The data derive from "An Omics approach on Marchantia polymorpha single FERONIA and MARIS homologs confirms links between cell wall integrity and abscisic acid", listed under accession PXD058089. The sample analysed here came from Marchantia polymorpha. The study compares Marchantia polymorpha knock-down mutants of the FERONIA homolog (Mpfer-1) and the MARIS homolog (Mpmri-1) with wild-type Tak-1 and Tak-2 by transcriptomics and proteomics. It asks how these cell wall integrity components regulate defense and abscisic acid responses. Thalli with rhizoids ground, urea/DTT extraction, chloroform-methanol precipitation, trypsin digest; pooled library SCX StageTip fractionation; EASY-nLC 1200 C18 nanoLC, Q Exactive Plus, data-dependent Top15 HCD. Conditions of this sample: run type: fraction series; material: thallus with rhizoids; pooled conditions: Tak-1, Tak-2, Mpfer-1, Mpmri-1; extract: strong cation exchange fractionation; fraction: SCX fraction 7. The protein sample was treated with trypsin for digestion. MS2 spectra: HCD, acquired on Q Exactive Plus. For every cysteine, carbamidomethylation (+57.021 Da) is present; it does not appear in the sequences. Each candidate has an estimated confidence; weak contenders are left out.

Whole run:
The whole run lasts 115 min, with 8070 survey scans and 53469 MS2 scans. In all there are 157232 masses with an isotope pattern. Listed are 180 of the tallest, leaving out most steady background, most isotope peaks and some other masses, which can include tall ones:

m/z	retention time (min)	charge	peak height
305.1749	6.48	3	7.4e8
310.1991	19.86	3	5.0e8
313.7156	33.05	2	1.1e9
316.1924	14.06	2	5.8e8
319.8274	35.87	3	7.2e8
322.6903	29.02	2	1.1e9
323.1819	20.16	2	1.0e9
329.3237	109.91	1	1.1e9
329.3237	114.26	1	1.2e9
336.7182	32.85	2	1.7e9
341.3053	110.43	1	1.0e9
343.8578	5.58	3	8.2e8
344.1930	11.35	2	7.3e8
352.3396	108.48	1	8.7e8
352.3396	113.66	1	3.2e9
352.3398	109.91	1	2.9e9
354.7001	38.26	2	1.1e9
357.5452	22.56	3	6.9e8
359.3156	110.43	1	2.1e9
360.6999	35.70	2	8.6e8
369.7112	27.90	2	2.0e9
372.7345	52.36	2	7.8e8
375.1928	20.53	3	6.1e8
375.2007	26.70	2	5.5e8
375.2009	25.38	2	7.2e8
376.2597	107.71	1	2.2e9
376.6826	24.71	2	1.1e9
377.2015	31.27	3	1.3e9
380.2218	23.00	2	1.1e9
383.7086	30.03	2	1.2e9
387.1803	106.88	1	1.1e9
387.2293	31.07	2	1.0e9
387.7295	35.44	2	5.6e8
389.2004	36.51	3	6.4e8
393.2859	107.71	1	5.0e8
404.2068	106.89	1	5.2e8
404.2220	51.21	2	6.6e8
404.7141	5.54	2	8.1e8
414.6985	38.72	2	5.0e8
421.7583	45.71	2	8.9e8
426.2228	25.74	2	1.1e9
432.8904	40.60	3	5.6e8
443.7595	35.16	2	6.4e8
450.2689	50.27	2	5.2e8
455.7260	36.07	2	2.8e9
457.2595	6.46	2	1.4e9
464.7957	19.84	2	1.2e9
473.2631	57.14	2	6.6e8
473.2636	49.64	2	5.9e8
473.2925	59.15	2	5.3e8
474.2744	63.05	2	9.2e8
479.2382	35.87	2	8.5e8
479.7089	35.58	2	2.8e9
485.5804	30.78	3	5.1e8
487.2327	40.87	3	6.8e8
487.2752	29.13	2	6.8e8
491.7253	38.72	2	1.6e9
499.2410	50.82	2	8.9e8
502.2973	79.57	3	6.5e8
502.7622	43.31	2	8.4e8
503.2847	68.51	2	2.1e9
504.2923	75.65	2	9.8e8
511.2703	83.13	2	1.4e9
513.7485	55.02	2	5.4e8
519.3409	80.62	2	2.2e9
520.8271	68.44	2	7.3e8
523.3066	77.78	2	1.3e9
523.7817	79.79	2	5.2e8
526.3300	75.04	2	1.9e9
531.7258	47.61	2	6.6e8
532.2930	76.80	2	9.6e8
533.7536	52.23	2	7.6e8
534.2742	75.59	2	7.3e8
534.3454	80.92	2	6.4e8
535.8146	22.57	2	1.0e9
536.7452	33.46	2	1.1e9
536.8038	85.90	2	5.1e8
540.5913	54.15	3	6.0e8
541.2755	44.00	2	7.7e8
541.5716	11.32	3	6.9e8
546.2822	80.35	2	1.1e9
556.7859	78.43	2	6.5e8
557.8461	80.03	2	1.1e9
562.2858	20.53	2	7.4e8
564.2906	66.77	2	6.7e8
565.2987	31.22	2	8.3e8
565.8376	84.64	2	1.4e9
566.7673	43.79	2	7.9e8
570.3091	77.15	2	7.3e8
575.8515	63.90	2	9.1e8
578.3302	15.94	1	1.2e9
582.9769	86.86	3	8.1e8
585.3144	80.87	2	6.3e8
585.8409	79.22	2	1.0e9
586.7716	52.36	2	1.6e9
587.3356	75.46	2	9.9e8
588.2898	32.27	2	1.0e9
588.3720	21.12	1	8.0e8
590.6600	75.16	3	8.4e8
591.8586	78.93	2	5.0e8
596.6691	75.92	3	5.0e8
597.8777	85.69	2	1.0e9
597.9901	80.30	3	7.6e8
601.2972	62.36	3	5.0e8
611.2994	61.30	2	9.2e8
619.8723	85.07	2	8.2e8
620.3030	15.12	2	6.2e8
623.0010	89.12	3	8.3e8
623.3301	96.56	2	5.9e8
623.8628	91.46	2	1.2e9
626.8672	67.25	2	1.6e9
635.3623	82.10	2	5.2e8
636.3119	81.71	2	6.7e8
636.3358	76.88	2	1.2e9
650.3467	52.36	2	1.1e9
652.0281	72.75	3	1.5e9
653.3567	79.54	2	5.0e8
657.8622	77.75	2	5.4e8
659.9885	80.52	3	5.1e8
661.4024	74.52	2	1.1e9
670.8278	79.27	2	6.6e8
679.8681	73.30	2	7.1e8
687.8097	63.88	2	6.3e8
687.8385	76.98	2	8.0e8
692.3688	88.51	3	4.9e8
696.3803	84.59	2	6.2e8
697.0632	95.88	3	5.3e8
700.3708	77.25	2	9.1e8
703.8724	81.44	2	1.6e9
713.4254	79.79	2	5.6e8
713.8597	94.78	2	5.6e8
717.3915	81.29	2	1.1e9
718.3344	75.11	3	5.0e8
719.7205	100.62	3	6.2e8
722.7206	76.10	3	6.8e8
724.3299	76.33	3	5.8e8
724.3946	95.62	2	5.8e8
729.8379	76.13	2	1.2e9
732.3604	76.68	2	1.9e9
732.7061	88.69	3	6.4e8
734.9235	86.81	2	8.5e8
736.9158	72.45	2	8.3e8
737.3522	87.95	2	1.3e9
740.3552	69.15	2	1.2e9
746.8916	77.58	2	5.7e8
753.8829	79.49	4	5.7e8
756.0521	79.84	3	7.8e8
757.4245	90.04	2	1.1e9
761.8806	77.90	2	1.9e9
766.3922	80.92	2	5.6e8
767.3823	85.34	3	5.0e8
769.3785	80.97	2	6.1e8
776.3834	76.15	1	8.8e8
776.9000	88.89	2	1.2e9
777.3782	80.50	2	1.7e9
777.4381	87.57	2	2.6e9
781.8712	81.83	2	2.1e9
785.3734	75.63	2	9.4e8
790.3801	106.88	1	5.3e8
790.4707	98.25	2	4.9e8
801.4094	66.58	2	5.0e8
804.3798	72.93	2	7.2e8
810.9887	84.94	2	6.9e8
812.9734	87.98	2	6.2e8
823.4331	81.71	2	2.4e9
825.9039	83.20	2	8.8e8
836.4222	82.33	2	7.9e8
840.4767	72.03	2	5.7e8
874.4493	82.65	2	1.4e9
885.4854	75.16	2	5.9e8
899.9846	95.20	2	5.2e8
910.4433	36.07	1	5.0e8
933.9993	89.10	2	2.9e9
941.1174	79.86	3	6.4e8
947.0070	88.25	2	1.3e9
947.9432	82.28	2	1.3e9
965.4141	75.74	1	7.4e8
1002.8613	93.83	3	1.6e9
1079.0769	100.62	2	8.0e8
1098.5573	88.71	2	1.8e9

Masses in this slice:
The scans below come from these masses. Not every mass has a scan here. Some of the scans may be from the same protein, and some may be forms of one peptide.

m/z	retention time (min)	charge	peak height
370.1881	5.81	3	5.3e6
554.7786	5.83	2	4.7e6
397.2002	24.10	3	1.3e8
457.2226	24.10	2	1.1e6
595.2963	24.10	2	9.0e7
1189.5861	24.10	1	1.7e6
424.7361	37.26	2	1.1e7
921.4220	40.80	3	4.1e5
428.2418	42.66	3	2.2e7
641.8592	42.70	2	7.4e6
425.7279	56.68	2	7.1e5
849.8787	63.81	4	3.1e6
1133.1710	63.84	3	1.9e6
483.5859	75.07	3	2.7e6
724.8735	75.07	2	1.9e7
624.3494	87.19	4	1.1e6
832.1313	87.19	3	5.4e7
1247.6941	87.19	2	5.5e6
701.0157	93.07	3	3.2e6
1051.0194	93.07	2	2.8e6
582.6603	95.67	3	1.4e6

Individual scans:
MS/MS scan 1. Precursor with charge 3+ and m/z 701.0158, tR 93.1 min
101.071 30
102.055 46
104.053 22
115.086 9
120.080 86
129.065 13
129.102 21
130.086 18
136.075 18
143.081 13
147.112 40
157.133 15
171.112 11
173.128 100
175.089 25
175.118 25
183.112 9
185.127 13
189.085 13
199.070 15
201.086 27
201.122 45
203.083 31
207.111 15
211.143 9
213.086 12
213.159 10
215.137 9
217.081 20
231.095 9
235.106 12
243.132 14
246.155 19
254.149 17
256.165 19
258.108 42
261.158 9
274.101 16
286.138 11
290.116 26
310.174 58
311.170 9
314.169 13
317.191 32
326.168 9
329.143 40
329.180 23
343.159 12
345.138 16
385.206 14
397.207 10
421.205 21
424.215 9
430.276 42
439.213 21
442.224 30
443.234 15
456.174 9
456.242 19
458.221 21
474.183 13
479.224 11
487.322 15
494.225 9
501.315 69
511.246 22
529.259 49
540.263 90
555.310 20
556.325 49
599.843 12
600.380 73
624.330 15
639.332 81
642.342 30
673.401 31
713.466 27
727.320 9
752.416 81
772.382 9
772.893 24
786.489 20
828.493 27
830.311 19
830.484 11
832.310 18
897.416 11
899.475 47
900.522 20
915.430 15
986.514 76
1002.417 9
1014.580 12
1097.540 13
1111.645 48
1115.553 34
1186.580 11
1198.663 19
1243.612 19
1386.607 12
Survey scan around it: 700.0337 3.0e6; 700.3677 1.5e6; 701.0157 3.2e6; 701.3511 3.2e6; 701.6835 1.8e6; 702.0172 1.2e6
Proposed peptide: SIQEAISEGAESFLVTEYK - 0.99
Assigned peaks: 147.11 y1, 310.17 y2, 439.21 y3, 540.26 y4, 639.33 y5, 752.42 y6, 899.48 y7, 986.51 y8, 1115.55 y9, 1186.58 y10, 1243.61 y11, 201.12 b2, 329.18 b3, 458.22 b4, 529.26 b5, 642.34 b6, 915.43 b9, 129.10 y1-H2O, 130.09 y1-NH3, 421.21 y3-H2O, 1097.54 y9-H2O, 183.11 b2-H2O, 311.17 b3-H2O, 511.25 b5-H2O, 624.33 b6-H2O, 897.42 b9-H2O, 173.13 a2, 129.07 internal GA, 157.13 internal AI-CO, 185.13 internal AI, 189.09 internal SE-CO, 199.07 internal SE-H2O, 201.09 internal EA, 207.11 internal SF-CO, 213.09 internal TE-H2O, 213.16 internal LV, 217.08 internal SE, 231.10 internal TE, 235.11 internal SF, 258.11 internal QE, 261.16 internal FL, 274.10 internal SEG, 329.14 internal QEA, 345.14 internal SEGA, 442.22 internal IQEA, 101.07 Imm-Q, 102.06 Imm-E, 120.08 Imm-F, 136.08 Imm-Y
Probably mixed in: IEALCPGVVSCADILALAAR/3 at m/z 700.37, with 175.12 y1, 243.13 b2, 246.16 y2, 314.17 b3, 317.19 y3, 430.28 y4, 501.32 y5

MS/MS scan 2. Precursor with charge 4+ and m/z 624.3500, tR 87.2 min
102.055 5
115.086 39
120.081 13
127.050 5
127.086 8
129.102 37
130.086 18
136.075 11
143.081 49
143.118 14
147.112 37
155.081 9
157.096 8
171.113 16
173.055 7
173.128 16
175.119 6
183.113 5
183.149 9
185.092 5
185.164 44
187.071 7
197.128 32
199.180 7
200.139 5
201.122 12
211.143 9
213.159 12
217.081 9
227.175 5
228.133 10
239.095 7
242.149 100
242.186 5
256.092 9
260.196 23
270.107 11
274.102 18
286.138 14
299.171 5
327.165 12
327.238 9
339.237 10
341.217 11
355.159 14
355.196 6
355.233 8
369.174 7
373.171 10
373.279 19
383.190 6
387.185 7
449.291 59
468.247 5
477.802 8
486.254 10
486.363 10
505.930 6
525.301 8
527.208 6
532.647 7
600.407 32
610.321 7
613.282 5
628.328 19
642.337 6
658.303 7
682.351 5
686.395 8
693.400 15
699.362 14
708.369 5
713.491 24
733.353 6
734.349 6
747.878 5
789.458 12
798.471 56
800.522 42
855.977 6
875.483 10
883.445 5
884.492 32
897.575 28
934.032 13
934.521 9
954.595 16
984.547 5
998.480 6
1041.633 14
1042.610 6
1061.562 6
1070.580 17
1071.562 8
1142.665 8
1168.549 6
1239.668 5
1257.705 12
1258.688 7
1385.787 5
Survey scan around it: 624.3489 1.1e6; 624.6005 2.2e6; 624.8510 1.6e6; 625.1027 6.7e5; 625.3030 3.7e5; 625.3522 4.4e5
Proposed peptide: AAVIGDTVGDPLKDTSGPSLNILIK - 0.99
Assigned peaks: 147.11 y1, 260.20 y2, 373.28 y3, 486.36 y4, 600.41 y5, 713.49 y6, 800.52 y7, 897.58 y8, 449.29 y8²⁺, 954.60 y9, 477.80 y9²⁺, 1041.63 y10, 1142.67 y11, 1257.71 y12, 1385.79 y13, 693.40 y13²⁺, 798.47 y15²⁺, 532.65 y15³⁺, 855.98 y16²⁺, 884.49 y17²⁺, 934.03 y18²⁺, 984.55 y19²⁺, 1070.58 y21²⁺, 143.08 b2, 242.15 b3, 355.23 b4, 628.33 b7, 129.10 y1-H2O, 130.09 y1-NH3, 242.19 y2-H2O, 789.46 y15-H2O²⁺, 875.48 y17-H2O²⁺, 610.32 b7-H2O, 115.09 a2, 327.24 a4, 127.09 internal GP-CO, 143.12 internal AV-CO, 155.08 internal GP, 157.10 internal VG, 171.11 internal AV, 173.06 internal GD, 173.13 internal TV-CO, 183.11 internal TV-H2O, 183.15 internal PL-CO, 185.09 internal PS, 185.16 internal VI-CO, 199.18 internal IL-CO, 200.14 internal LN-CO, 201.12 internal TV, 211.14 internal PL, 213.16 internal VI, 217.08 internal DT, 227.18 internal IL, 228.13 internal LN, 256.09 internal GDT-H2O, 270.11 internal GDP, 274.10 internal GDT, 286.14 internal IGD, 339.24 internal PLK, 341.22 internal LNI, 355.20 internal GPSL, 369.17 internal VGDP, 373.17 internal GDTV, 383.19 internal GDPL, 387.19 internal IGDT, 525.30 internal PSLNI

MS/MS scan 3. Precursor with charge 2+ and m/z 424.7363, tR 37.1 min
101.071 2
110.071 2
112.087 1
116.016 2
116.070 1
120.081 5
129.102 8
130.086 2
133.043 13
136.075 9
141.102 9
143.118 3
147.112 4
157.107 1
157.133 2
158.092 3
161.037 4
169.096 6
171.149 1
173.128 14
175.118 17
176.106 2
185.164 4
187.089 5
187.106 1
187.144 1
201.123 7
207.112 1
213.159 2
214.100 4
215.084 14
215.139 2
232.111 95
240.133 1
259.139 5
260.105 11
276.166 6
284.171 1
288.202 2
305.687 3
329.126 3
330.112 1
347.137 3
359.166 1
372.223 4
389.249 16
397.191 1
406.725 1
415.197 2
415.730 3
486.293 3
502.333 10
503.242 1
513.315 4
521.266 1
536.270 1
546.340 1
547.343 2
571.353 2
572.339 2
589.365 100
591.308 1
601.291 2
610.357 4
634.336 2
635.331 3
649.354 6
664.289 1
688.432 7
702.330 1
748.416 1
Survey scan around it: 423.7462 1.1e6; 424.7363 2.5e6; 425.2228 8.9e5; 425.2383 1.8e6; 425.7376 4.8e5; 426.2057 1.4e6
Proposed peptide: CVSIITR - 0.99
Assigned peaks: 175.12 y1, 276.17 y2, 389.25 y3, 502.33 y4, 589.37 y5, 688.43 y6, 260.11 b2, 347.14 b3, 157.11 y1-H2O, 158.09 y1-NH3, 259.14 y2-NH3, 372.22 y3-NH3, 571.35 y5-H2O, 572.34 y5-NH3, 329.13 b3-H2O, 133.04 a1, 232.11 a2, 415.73 precursor-H2O²⁺, 169.10 internal VS-H2O, 173.13 internal SI-CO, 187.11 internal VS, 187.14 internal IT-CO, 201.12 internal SI, 215.14 internal IT, 112.09 Imm-R-NH3

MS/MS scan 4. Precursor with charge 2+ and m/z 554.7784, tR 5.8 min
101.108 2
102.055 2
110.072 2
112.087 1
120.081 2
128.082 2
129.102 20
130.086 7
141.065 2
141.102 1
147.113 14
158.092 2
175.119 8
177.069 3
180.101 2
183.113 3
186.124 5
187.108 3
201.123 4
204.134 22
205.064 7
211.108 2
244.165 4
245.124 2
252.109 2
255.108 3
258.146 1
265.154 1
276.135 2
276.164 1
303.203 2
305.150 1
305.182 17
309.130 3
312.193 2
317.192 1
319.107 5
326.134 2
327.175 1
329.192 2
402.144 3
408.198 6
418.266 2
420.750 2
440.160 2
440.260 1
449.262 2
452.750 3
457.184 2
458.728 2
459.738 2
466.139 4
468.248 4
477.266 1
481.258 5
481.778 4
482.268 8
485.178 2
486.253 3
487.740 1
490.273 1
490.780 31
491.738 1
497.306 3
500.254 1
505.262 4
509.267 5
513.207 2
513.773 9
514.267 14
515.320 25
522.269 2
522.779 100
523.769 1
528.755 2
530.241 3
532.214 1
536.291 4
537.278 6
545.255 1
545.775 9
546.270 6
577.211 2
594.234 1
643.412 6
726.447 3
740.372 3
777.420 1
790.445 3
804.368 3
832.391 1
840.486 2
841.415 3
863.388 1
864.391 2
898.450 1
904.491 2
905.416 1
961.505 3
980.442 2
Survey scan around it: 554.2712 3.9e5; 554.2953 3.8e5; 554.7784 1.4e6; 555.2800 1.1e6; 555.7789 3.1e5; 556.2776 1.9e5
Proposed peptide: M(+15.99)GNM(+15.99)KPLTGK - 0.99
Assigned peaks: 147.11 y1, 204.13 y2, 305.18 y3, 418.27 y4, 515.32 y5, 643.41 y6, 790.45 y7, 904.49 y8, 452.75 y8²⁺, 961.51 y9, 481.26 y9²⁺, 205.06 b2, 319.11 b3, 466.14 b4, 594.23 b5, 804.37 b7, 905.42 b8, 129.10 y1-H2O, 130.09 y1-NH3, 186.12 y2-H2O, 187.11 y2-NH3, 497.31 y5-H2O, 726.45 y7-CH4SO, 420.75 y8-CH4SO²⁺, 449.26 y9-CH4SO²⁺, 141.07 b2-CH4SO, 255.11 b3-CH4SO, 402.14 b4-CH4SO, 530.24 b5-CH4SO, 577.21 b5-NH3, 740.37 b7-CH4SO, 898.45 b9-CH4SO, 177.07 a2, 522.78 precursor-CH4SO²⁺, 545.78 precursor-H2O²⁺, 546.27 precursor-NH3²⁺, 312.19 internal PLT, 101.11 Imm-K

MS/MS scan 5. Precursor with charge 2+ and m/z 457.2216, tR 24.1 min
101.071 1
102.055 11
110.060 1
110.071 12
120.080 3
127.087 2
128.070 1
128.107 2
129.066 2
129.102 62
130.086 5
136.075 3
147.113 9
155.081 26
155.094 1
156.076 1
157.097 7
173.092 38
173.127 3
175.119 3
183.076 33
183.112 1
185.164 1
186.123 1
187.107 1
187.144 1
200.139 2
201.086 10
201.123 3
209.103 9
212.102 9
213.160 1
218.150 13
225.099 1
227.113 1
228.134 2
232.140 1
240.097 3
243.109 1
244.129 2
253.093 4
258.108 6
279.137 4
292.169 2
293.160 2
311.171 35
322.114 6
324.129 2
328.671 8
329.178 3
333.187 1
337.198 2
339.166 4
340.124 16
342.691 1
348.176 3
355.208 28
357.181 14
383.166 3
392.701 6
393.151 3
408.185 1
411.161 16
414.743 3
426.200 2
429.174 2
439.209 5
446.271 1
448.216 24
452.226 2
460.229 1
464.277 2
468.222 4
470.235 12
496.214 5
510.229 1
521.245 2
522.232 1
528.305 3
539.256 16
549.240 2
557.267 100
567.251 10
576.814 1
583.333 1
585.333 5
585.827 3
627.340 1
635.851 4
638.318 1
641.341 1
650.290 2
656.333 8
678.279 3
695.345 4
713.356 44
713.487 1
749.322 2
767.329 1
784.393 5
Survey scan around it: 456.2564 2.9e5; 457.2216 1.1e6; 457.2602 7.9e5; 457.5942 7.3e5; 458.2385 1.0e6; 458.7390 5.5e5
Proposed peptide: EAGVSDHAK - 0.99
Assigned peaks: 147.11 y1, 218.15 y2, 355.21 y3, 470.24 y4, 557.27 y5, 279.14 y5²⁺, 656.33 y6, 328.67 y6²⁺, 713.36 y7, 784.39 y8, 392.70 y8²⁺, 201.09 b2, 258.11 b3, 767.33 b8, 129.10 y1-H2O, 130.09 y1-NH3, 200.14 y2-H2O, 201.12 y2-NH3, 337.20 y3-H2O, 452.23 y4-H2O, 539.26 y5-H2O, 638.32 y6-H2O, 695.35 y7-H2O, 348.18 y7-H2O²⁺, 183.08 b2-H2O, 240.10 b3-H2O, 339.17 b4-H2O, 426.20 b5-H2O, 678.28 b7-H2O, 749.32 b8-H2O, 102.06 a1, 173.09 a2, 448.22 precursor-H2O²⁺, 101.07 internal AG-CO, 129.07 internal AG, 157.10 internal GV, 187.11 internal VS, 209.10 internal HA, 225.10 internal DH-CO, 228.13 internal AGV, 244.13 internal GVS, 253.09 internal DH, 322.11 internal SDH-H2O, 324.13 internal DHA, 340.12 internal SDH, 411.16 internal SDHA, 110.07 Imm-H

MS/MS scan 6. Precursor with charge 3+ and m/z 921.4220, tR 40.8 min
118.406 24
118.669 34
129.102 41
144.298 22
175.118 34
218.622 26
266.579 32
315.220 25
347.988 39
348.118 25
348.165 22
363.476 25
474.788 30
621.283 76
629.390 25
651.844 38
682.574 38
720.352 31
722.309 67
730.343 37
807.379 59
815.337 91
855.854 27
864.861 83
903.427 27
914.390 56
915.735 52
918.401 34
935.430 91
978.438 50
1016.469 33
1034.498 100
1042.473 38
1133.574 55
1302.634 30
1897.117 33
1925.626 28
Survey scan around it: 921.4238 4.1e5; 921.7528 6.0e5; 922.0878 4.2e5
Proposed peptide: KRNDEGENVGNDDGEVVQSVSNGSEK - 0.90
Assigned peaks: 621.28 y6, 720.35 y7, 807.38 y8, 935.43 y9, 1034.50 y10, 1133.57 y11, 1042.47 b9, 722.31 b13²⁺, 815.34 b15²⁺, 864.86 b16²⁺, 978.44 b18²⁺, 129.10 y1-H2O, 918.40 y9-NH3, 1302.63 y13-NH3, 855.85 b16-H2O²⁺, 915.74 precursor-NH3³⁺

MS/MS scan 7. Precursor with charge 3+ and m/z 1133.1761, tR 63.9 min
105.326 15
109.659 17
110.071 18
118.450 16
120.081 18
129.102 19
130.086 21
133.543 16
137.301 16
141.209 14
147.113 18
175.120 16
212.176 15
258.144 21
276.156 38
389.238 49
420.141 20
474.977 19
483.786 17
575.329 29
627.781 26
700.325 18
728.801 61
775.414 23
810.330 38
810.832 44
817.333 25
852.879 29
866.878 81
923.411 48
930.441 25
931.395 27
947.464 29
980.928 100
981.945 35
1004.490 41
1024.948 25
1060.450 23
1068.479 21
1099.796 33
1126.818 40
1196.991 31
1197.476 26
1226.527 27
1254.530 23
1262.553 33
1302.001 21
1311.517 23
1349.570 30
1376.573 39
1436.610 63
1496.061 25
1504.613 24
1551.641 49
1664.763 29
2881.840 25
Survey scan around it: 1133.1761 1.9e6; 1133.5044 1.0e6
Proposed peptide: VGGGSSSNGNKN(+0.98)GHSDYLLDSSEEGGDEASVIEK with an M+1 precursor - 0.85
Assigned peaks: 147.11 y1, 276.16 y2, 389.24 y3, 575.33 y5, 775.41 y7, 947.46 y9, 1004.49 y10, 1262.55 y12, 1349.57 y13, 1436.61 y14, 1551.64 y15, 1664.76 y16, 1226.53 y23²⁺, 817.33 b10, 1060.45 b12, 1254.53 b14, 627.78 b14²⁺, 728.80 b16²⁺, 810.33 b17²⁺, 866.88 b18²⁺, 923.41 b19²⁺, 980.93 b20²⁺, 1196.99 b24²⁺, 1311.52 b27²⁺, 1504.61 b31²⁺, 130.09 y1-NH3, 258.14 y2-H2O, 930.44 y9-NH3, 129.10 a2, 1126.82 precursor-H2O³⁺, 110.07 Imm-H, 810.83 b17²⁺ iso1

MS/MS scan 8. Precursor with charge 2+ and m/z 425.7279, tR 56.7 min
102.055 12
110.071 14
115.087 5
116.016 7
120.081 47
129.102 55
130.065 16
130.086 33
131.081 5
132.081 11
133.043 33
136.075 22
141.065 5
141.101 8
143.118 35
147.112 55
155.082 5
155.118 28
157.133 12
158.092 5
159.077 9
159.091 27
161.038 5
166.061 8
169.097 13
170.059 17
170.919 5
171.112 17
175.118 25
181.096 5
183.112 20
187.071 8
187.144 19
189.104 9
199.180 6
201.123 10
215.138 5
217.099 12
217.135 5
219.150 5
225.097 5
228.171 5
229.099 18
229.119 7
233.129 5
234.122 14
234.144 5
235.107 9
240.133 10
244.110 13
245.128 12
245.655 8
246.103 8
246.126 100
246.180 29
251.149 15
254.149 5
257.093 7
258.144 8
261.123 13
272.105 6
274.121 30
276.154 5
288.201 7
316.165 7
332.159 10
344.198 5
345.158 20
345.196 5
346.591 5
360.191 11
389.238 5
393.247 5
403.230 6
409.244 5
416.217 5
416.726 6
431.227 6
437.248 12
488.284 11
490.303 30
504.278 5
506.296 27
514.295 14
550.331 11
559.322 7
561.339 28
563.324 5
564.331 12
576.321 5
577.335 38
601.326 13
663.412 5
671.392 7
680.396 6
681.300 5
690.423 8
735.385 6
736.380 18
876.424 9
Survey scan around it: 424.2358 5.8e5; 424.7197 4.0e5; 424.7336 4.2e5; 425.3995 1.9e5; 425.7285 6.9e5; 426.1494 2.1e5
Proposed peptide: CISLTTR - 0.50
Assigned peaks: 175.12 y1, 490.30 y4, 245.66 y4²⁺, 577.34 y5, 690.42 y6, 274.12 b2, 158.09 y1-NH3, 360.19 y3-NH3, 559.32 y5-H2O, 133.04 a1, 246.13 a2, 416.73 precursor-H2O²⁺

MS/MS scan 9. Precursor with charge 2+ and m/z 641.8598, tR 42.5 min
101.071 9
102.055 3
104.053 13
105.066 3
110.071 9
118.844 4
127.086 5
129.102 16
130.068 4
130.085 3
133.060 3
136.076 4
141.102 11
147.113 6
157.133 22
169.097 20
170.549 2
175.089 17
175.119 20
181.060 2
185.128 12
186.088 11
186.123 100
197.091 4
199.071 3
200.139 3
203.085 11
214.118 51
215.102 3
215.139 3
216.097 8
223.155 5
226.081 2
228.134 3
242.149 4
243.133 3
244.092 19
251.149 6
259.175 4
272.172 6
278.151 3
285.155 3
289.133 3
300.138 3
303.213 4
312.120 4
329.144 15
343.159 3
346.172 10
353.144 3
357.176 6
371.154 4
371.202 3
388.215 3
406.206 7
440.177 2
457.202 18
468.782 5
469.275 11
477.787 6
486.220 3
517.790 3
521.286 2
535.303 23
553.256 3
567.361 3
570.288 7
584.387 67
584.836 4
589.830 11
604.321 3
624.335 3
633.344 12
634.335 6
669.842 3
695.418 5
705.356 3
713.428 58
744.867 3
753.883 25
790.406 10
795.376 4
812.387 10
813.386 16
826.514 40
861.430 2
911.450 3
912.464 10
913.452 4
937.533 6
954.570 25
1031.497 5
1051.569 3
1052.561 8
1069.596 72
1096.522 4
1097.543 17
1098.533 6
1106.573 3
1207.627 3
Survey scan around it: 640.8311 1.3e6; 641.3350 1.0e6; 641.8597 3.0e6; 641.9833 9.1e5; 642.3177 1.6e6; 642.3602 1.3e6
Proposed peptide: NVDQIEPALKR - 0.99
Assigned peaks: 175.12 y1, 303.21 y2, 584.39 y5, 713.43 y6, 826.51 y7, 954.57 y8, 477.79 y8²⁺, 1069.60 y9, 535.30 y9²⁺, 584.84 y10²⁺, 214.12 b2, 329.14 b3, 457.20 b4, 570.29 b5, 567.36 y5-NH3, 695.42 y6-H2O, 468.78 y8-H2O²⁺, 469.28 y8-NH3²⁺, 197.09 b2-NH3, 312.12 b3-NH3, 440.18 b4-NH3, 553.26 b5-NH3, 186.12 a2, 633.34 precursor-NH3²⁺, 141.10 internal PA-CO, 157.13 internal AL-CO, 169.10 internal PA, 185.13 internal AL, 215.10 internal VD, 215.14 internal IE-CO, 216.10 internal DQ-CO, 242.15 internal QI, 243.13 internal IE, 244.09 internal DQ, 343.16 internal VDQ, 357.18 internal DQI, 486.22 internal DQIE, 101.07 Imm-Q, 102.06 Imm-E

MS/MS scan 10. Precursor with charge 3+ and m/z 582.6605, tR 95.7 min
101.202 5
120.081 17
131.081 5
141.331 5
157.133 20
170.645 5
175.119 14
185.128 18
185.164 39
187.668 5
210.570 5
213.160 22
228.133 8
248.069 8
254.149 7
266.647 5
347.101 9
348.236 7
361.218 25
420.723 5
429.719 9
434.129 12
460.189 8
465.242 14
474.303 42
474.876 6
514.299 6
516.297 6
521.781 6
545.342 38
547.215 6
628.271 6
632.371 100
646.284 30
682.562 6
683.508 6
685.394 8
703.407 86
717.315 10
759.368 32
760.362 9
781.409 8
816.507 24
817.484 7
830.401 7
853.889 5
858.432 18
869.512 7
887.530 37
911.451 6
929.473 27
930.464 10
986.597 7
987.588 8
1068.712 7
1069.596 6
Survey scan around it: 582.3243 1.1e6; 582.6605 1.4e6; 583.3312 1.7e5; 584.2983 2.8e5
Proposed peptide: IVSCADIVALASAISVR with an M+1 precursor - 0.99
Assigned peaks: 175.12 y1, 361.22 y3, 474.30 y4, 545.34 y5, 632.37 y6, 703.41 y7, 887.53 y9, 986.60 y10, 213.16 b2, 646.28 b6, 759.37 b7, 858.43 b8, 929.47 b9, 685.39 y7-H2O, 869.51 y9-H2O, 628.27 b6-H2O, 185.16 a2, 157.13 internal AL-CO, 185.13 internal AL, 248.07 internal SC, 347.10 internal CAD

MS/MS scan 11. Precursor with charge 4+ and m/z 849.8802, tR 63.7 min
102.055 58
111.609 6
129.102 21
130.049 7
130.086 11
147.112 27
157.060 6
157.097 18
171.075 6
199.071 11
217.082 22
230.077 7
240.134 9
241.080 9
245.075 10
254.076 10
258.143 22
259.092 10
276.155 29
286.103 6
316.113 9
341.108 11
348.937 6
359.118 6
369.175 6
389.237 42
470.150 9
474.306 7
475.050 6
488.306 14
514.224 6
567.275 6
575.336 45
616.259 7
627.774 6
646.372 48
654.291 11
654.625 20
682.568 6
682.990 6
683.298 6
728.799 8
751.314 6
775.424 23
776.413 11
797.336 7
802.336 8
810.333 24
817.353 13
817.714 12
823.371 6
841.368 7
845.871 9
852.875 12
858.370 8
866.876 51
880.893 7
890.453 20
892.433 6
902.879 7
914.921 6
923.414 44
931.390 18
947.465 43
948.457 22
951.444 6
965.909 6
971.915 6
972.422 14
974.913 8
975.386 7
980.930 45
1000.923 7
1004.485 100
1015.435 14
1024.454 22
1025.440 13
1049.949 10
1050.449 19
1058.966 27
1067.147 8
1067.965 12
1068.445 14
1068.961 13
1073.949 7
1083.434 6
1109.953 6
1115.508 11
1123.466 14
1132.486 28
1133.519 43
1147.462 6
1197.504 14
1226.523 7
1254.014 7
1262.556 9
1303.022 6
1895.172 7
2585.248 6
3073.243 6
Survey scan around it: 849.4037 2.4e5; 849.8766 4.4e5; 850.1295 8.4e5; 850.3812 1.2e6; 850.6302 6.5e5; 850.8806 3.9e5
Proposed peptide: VGGGSSSNGNKN(+0.98)GHSDYLLDSSEEGGDEASVIEK - 0.85 or VGGGSSSN(+0.98)GNKNGHSDYLLDSSEEGGDEASVIEK - 0.10
The doubt is over which residue is modified.
Assigned peaks, taking the likeliest candidate: 147.11 y1, 276.16 y2, 389.24 y3, 488.31 y4, 575.34 y5, 646.37 y6, 775.42 y7, 890.45 y8, 947.47 y9, 1004.49 y10, 1133.52 y11, 567.28 y11²⁺, 1262.56 y12, 1226.52 y23²⁺, 157.10 b2, 817.35 b10, 627.77 b14²⁺, 728.80 b16²⁺, 810.33 b17²⁺, 866.88 b18²⁺, 923.41 b19²⁺, 980.93 b20²⁺, 654.29 b20³⁺, 1024.45 b21²⁺, 683.30 b21³⁺, 1067.97 b22²⁺, 1132.49 b23²⁺, 1254.01 b26²⁺, 130.09 y1-NH3, 258.14 y2-H2O, 1115.51 y11-H2O, 880.89 y17-NH3²⁺, 514.22 b7-H2O, 858.37 b18-NH3²⁺, 914.92 b19-NH3²⁺, 971.92 b20-H2O²⁺, 972.42 b20-NH3²⁺, 1015.44 b21-H2O²⁺, 1058.97 b22-H2O²⁺, 1123.47 b23-H2O²⁺, 1303.02 b27-NH3²⁺, 129.10 a2, 199.07 internal SE-H2O, 217.08 internal SE, 230.08 internal GGD, 241.08 internal EE-H2O, 245.08 internal DE, 259.09 internal EE, 316.11 internal EEG, 359.12 internal EGGD, 102.06 Imm-E, 654.63 b20³⁺ iso1

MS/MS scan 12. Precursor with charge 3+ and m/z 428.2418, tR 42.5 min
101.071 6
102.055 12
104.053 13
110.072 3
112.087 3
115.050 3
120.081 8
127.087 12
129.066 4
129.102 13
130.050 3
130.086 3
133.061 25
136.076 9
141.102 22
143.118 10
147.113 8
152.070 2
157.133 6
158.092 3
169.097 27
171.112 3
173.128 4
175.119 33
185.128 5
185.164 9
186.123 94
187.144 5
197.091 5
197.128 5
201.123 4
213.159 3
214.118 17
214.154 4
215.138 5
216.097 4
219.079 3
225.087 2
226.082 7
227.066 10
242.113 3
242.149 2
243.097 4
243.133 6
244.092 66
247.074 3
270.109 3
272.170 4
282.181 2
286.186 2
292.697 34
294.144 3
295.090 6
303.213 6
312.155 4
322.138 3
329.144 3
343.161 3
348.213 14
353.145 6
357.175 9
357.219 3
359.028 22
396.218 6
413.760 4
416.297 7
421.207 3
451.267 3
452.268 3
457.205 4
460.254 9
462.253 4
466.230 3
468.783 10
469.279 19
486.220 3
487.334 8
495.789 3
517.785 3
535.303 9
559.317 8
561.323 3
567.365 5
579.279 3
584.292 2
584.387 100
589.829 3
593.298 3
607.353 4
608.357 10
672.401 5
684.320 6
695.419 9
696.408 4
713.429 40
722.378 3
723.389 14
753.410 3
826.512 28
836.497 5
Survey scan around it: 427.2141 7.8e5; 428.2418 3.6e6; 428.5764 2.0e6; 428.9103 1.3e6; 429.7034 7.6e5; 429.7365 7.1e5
Same neutral mass as scan 9, in a different charge state and at about the same time. The peaks in common include scan 9's b3, b4, y1, y2, y5, y6, y7 and y9²⁺.
Proposed peptide: NVDQIEPALKR - 0.99
Assigned peaks: 175.12 y1, 303.21 y2, 416.30 y3, 487.33 y4, 584.39 y5, 292.70 y5²⁺, 713.43 y6, 357.22 y6²⁺, 826.51 y7, 413.76 y7²⁺, 535.30 y9²⁺, 214.12 b2, 329.14 b3, 457.21 b4, 158.09 y1-NH3, 286.19 y2-NH3, 567.37 y5-NH3, 695.42 y6-H2O, 696.41 y6-NH3, 348.21 y6-H2O²⁺, 468.78 y8-H2O²⁺, 469.28 y8-NH3²⁺, 197.09 b2-NH3, 186.12 a2, 141.10 internal PA-CO, 157.13 internal AL-CO, 169.10 internal PA, 185.13 internal AL, 214.15 internal QI-CO, 215.14 internal IE-CO, 216.10 internal DQ-CO, 242.15 internal QI, 243.13 internal IE, 244.09 internal DQ, 282.18 internal PAL, 343.16 internal VDQ, 357.18 internal DQI, 486.22 internal DQIE, 101.07 Imm-Q, 102.06 Imm-E, 112.09 Imm-R-NH3

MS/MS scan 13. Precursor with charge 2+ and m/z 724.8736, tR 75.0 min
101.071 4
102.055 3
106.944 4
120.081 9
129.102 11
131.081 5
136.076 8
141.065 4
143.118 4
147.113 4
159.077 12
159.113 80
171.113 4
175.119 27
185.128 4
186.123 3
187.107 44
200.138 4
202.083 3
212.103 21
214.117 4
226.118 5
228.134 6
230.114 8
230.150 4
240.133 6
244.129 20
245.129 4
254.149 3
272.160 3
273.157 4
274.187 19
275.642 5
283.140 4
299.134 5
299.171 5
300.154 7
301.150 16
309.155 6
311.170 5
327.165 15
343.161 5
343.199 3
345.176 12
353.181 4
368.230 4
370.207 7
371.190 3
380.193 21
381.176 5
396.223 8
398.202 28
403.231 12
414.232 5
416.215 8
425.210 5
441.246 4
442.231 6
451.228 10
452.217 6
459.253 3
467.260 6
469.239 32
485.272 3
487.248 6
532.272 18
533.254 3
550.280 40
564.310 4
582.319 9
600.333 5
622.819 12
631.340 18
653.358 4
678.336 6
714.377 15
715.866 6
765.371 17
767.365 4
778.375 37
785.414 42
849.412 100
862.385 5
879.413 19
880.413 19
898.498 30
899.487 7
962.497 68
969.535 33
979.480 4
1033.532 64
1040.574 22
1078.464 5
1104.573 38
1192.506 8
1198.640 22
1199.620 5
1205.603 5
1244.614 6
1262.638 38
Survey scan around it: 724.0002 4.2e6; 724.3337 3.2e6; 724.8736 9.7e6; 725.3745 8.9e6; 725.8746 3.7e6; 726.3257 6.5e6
Proposed peptide: SVGTAALAM(+15.99)VEEVR - 0.99
Assigned peaks: 175.12 y1, 274.19 y2, 403.23 y3, 532.27 y4, 631.34 y5, 778.38 y6, 849.41 y7, 425.21 y7²⁺, 962.50 y8, 1033.53 y9, 1104.57 y10, 1262.64 y12, 187.11 b2, 244.13 b3, 345.18 b4, 416.22 b5, 487.25 b6, 600.33 b7, 714.38 y6-CH4SO, 785.41 y7-CH4SO, 898.50 y8-CH4SO, 969.54 y9-CH4SO, 1040.57 y10-CH4SO, 1198.64 y12-CH4SO, 622.82 y12-H2O²⁺, 226.12 b3-H2O, 327.17 b4-H2O, 398.20 b5-H2O, 469.24 b6-H2O, 582.32 b7-H2O, 653.36 b8-H2O, 159.11 a2, 459.25 a6, 715.87 precursor-H2O²⁺, 131.08 internal GT-CO, 141.07 internal GT-H2O, 159.08 internal GT, 185.13 internal AL, 212.10 internal GTA-H2O, 230.11 internal GTA, 301.15 internal GTAA, 102.06 Imm-E

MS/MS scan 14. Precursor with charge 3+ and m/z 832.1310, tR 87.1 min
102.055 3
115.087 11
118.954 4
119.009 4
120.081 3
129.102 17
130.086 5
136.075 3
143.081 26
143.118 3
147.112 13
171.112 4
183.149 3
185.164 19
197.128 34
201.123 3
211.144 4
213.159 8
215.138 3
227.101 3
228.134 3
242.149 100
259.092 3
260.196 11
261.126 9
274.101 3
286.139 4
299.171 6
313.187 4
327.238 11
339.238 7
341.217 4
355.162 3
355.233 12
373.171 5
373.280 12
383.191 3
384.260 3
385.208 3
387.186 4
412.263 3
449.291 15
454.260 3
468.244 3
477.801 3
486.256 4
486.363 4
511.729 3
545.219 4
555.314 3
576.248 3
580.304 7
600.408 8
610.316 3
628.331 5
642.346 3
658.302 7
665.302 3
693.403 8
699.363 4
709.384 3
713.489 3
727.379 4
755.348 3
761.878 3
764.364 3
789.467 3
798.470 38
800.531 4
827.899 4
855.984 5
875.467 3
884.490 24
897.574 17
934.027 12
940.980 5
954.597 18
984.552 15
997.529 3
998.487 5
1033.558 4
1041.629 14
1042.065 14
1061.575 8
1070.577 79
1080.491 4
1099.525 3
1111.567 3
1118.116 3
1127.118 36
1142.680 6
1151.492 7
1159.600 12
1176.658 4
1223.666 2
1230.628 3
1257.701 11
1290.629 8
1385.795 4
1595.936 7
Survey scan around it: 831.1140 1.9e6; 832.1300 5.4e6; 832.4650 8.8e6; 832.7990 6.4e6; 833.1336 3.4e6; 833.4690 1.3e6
The same neutral mass as scan 2, in a different charge state and at about the same time. The peaks in common include that scan's y13, y13²⁺, y15²⁺, y16²⁺, y17²⁺, y18²⁺, y19²⁺ and y21²⁺.
Proposed peptide: AAVIGDTVGDPLKDTSGPSLNILIK - 0.99
Assigned peaks: 147.11 y1, 260.20 y2, 373.28 y3, 486.36 y4, 600.41 y5, 713.49 y6, 897.57 y8, 449.29 y8²⁺, 954.60 y9, 477.80 y9²⁺, 1041.63 y10, 1142.68 y11, 1257.70 y12, 1385.80 y13, 693.40 y13²⁺, 1595.94 y15, 798.47 y15²⁺, 855.98 y16²⁺, 884.49 y17²⁺, 934.03 y18²⁺, 984.55 y19²⁺, 1042.07 y20²⁺, 1070.58 y21²⁺, 1127.12 y22²⁺, 1176.66 y23²⁺, 143.08 b2, 242.15 b3, 355.23 b4, 628.33 b7, 727.38 b15²⁺, 129.10 y1-H2O, 130.09 y1-NH3, 789.47 y15-H2O²⁺, 1033.56 y20-NH3²⁺, 610.32 b7-H2O, 709.38 b8-H2O, 115.09 a2, 327.24 a4, 143.12 internal AV-CO, 171.11 internal AV, 183.15 internal PL-CO, 185.16 internal VI-CO, 201.12 internal TV, 211.14 internal PL, 213.16 internal VI, 228.13 internal LN, 274.10 internal GDT, 286.14 internal IGD, 339.24 internal PLK, 341.22 internal LNI, 373.17 internal GDTV, 383.19 internal GDPL, 385.21 internal VIGD, 387.19 internal IGDT, 555.31 internal PLKDT, 642.35 internal PLKDTS

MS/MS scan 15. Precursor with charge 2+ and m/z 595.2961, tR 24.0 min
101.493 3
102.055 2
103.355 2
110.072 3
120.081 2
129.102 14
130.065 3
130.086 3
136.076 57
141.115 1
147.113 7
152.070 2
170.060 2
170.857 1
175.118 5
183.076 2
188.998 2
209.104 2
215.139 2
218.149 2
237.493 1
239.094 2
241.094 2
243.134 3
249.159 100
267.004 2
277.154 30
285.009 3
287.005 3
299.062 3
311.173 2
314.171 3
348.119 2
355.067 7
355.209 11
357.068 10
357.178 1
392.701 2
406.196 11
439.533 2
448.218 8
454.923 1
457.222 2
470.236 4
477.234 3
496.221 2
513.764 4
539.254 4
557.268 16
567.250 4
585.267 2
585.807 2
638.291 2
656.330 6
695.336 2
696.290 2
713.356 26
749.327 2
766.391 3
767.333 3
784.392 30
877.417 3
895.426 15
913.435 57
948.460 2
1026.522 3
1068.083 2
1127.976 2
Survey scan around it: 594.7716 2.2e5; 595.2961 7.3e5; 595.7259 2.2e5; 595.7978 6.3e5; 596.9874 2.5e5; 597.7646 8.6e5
Against scan 5, this peptide measures about 276.15 Da heavier. The two peak together, so the shorter may have broken off the longer in the ion source. Shared peaks include that scan's y2, y3, y4, y5, y6, y7, y8 and y8²⁺. Moved by the same mass: that scan's b2 to 477.23 (b4 here).
Proposed peptide: YIEAGVSDHAK - 0.99
Assigned peaks: 147.11 y1, 218.15 y2, 355.21 y3, 470.24 y4, 557.27 y5, 656.33 y6, 713.36 y7, 357.18 y7²⁺, 784.39 y8, 392.70 y8²⁺, 913.44 y9, 457.22 y9²⁺, 1026.52 y10, 513.76 y10²⁺, 277.15 b2, 406.20 b3, 477.23 b4, 129.10 y1-H2O, 130.09 y1-NH3, 539.25 y5-H2O, 766.39 y8-H2O, 895.43 y9-H2O, 448.22 y9-H2O²⁺, 249.16 a2, 209.10 internal HA, 215.14 internal IE-CO, 243.13 internal IE, 314.17 internal IEA, 102.06 Imm-E, 110.07 Imm-H, 136.08 Imm-Y

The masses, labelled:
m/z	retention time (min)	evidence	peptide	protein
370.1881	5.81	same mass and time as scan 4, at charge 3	M(+15.99)GNM(+15.99)KPLTGK	Peroxidase (A0A176WCB9)
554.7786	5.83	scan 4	M(+15.99)GNM(+15.99)KPLTGK	Peroxidase (A0A176WCB9)
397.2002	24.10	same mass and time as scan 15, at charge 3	YIEAGVSDHAK	H(+)-exporting diphosphatase (A0A176WKK0)
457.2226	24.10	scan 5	EAGVSDHAK	H(+)-exporting diphosphatase (A0A176WKK0)
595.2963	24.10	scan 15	YIEAGVSDHAK	H(+)-exporting diphosphatase (A0A176WKK0)
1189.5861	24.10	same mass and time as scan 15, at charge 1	YIEAGVSDHAK	H(+)-exporting diphosphatase (A0A176WKK0)
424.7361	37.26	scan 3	CVSIITR	Peroxidase (A0A176WCB9)
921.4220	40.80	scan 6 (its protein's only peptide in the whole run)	KRNDEGENVGNDDGEVVQSVSNGSEK	CCHC-type domain-containing protein (A0AAF6AXV5) (rests on one peptide)
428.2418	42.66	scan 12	NVDQIEPALKR	H(+)-exporting diphosphatase (A0A176WKK0)
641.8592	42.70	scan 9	NVDQIEPALKR	H(+)-exporting diphosphatase (A0A176WKK0)
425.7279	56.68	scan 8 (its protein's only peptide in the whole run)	CISLTTR (uncertain)	Uncharacterized protein (A0A176W1B1), if the peptide is right (rests on one peptide)
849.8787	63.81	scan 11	VGGGSSSNGNKN(+0.98)GHSDYLLDSSEEGGDEASVIEK (site uncertain)	H(+)-exporting diphosphatase (A0A176WKK0)
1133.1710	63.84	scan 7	VGGGSSSNGNKN(+0.98)GHSDYLLDSSEEGGDEASVIEK with an M+1 precursor	H(+)-exporting diphosphatase (A0A176WKK0)
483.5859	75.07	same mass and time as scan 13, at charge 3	SVGTAALAM(+15.99)VEEVR	H(+)-exporting diphosphatase (A0A176WKK0)
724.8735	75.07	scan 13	SVGTAALAM(+15.99)VEEVR	H(+)-exporting diphosphatase (A0A176WKK0)
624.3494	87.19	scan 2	AAVIGDTVGDPLKDTSGPSLNILIK	H(+)-exporting diphosphatase (A0A176WKK0)
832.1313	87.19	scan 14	AAVIGDTVGDPLKDTSGPSLNILIK	H(+)-exporting diphosphatase (A0A176WKK0)
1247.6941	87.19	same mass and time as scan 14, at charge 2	AAVIGDTVGDPLKDTSGPSLNILIK	H(+)-exporting diphosphatase (A0A176WKK0)
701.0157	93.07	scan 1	SIQEAISEGAESFLVTEYK	H(+)-exporting diphosphatase (A0A176WKK0)
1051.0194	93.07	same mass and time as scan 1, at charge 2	SIQEAISEGAESFLVTEYK	H(+)-exporting diphosphatase (A0A176WKK0)
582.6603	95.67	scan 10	IVSCADIVALASAISVR with an M+1 precursor	Peroxidase (A0A176WCB9)

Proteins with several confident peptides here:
- Scans 1, 2, 5, 7, 9, 11, 12, 13, 14 and 15: 7 peptides of H(+)-exporting diphosphatase (AXG93_4689s1650, A0A176WKK0). These scans cover residues 38-71, 74-92, 351-361, 595-608, 695-705 and 717-741 of its 766 residues.
- Scans 3, 4 and 10: 3 peptides of Peroxidase (AXG93_2956s1340, A0A176WCB9). These scans cover residues 125-141, 207-213 and 311-320 of its 349 residues.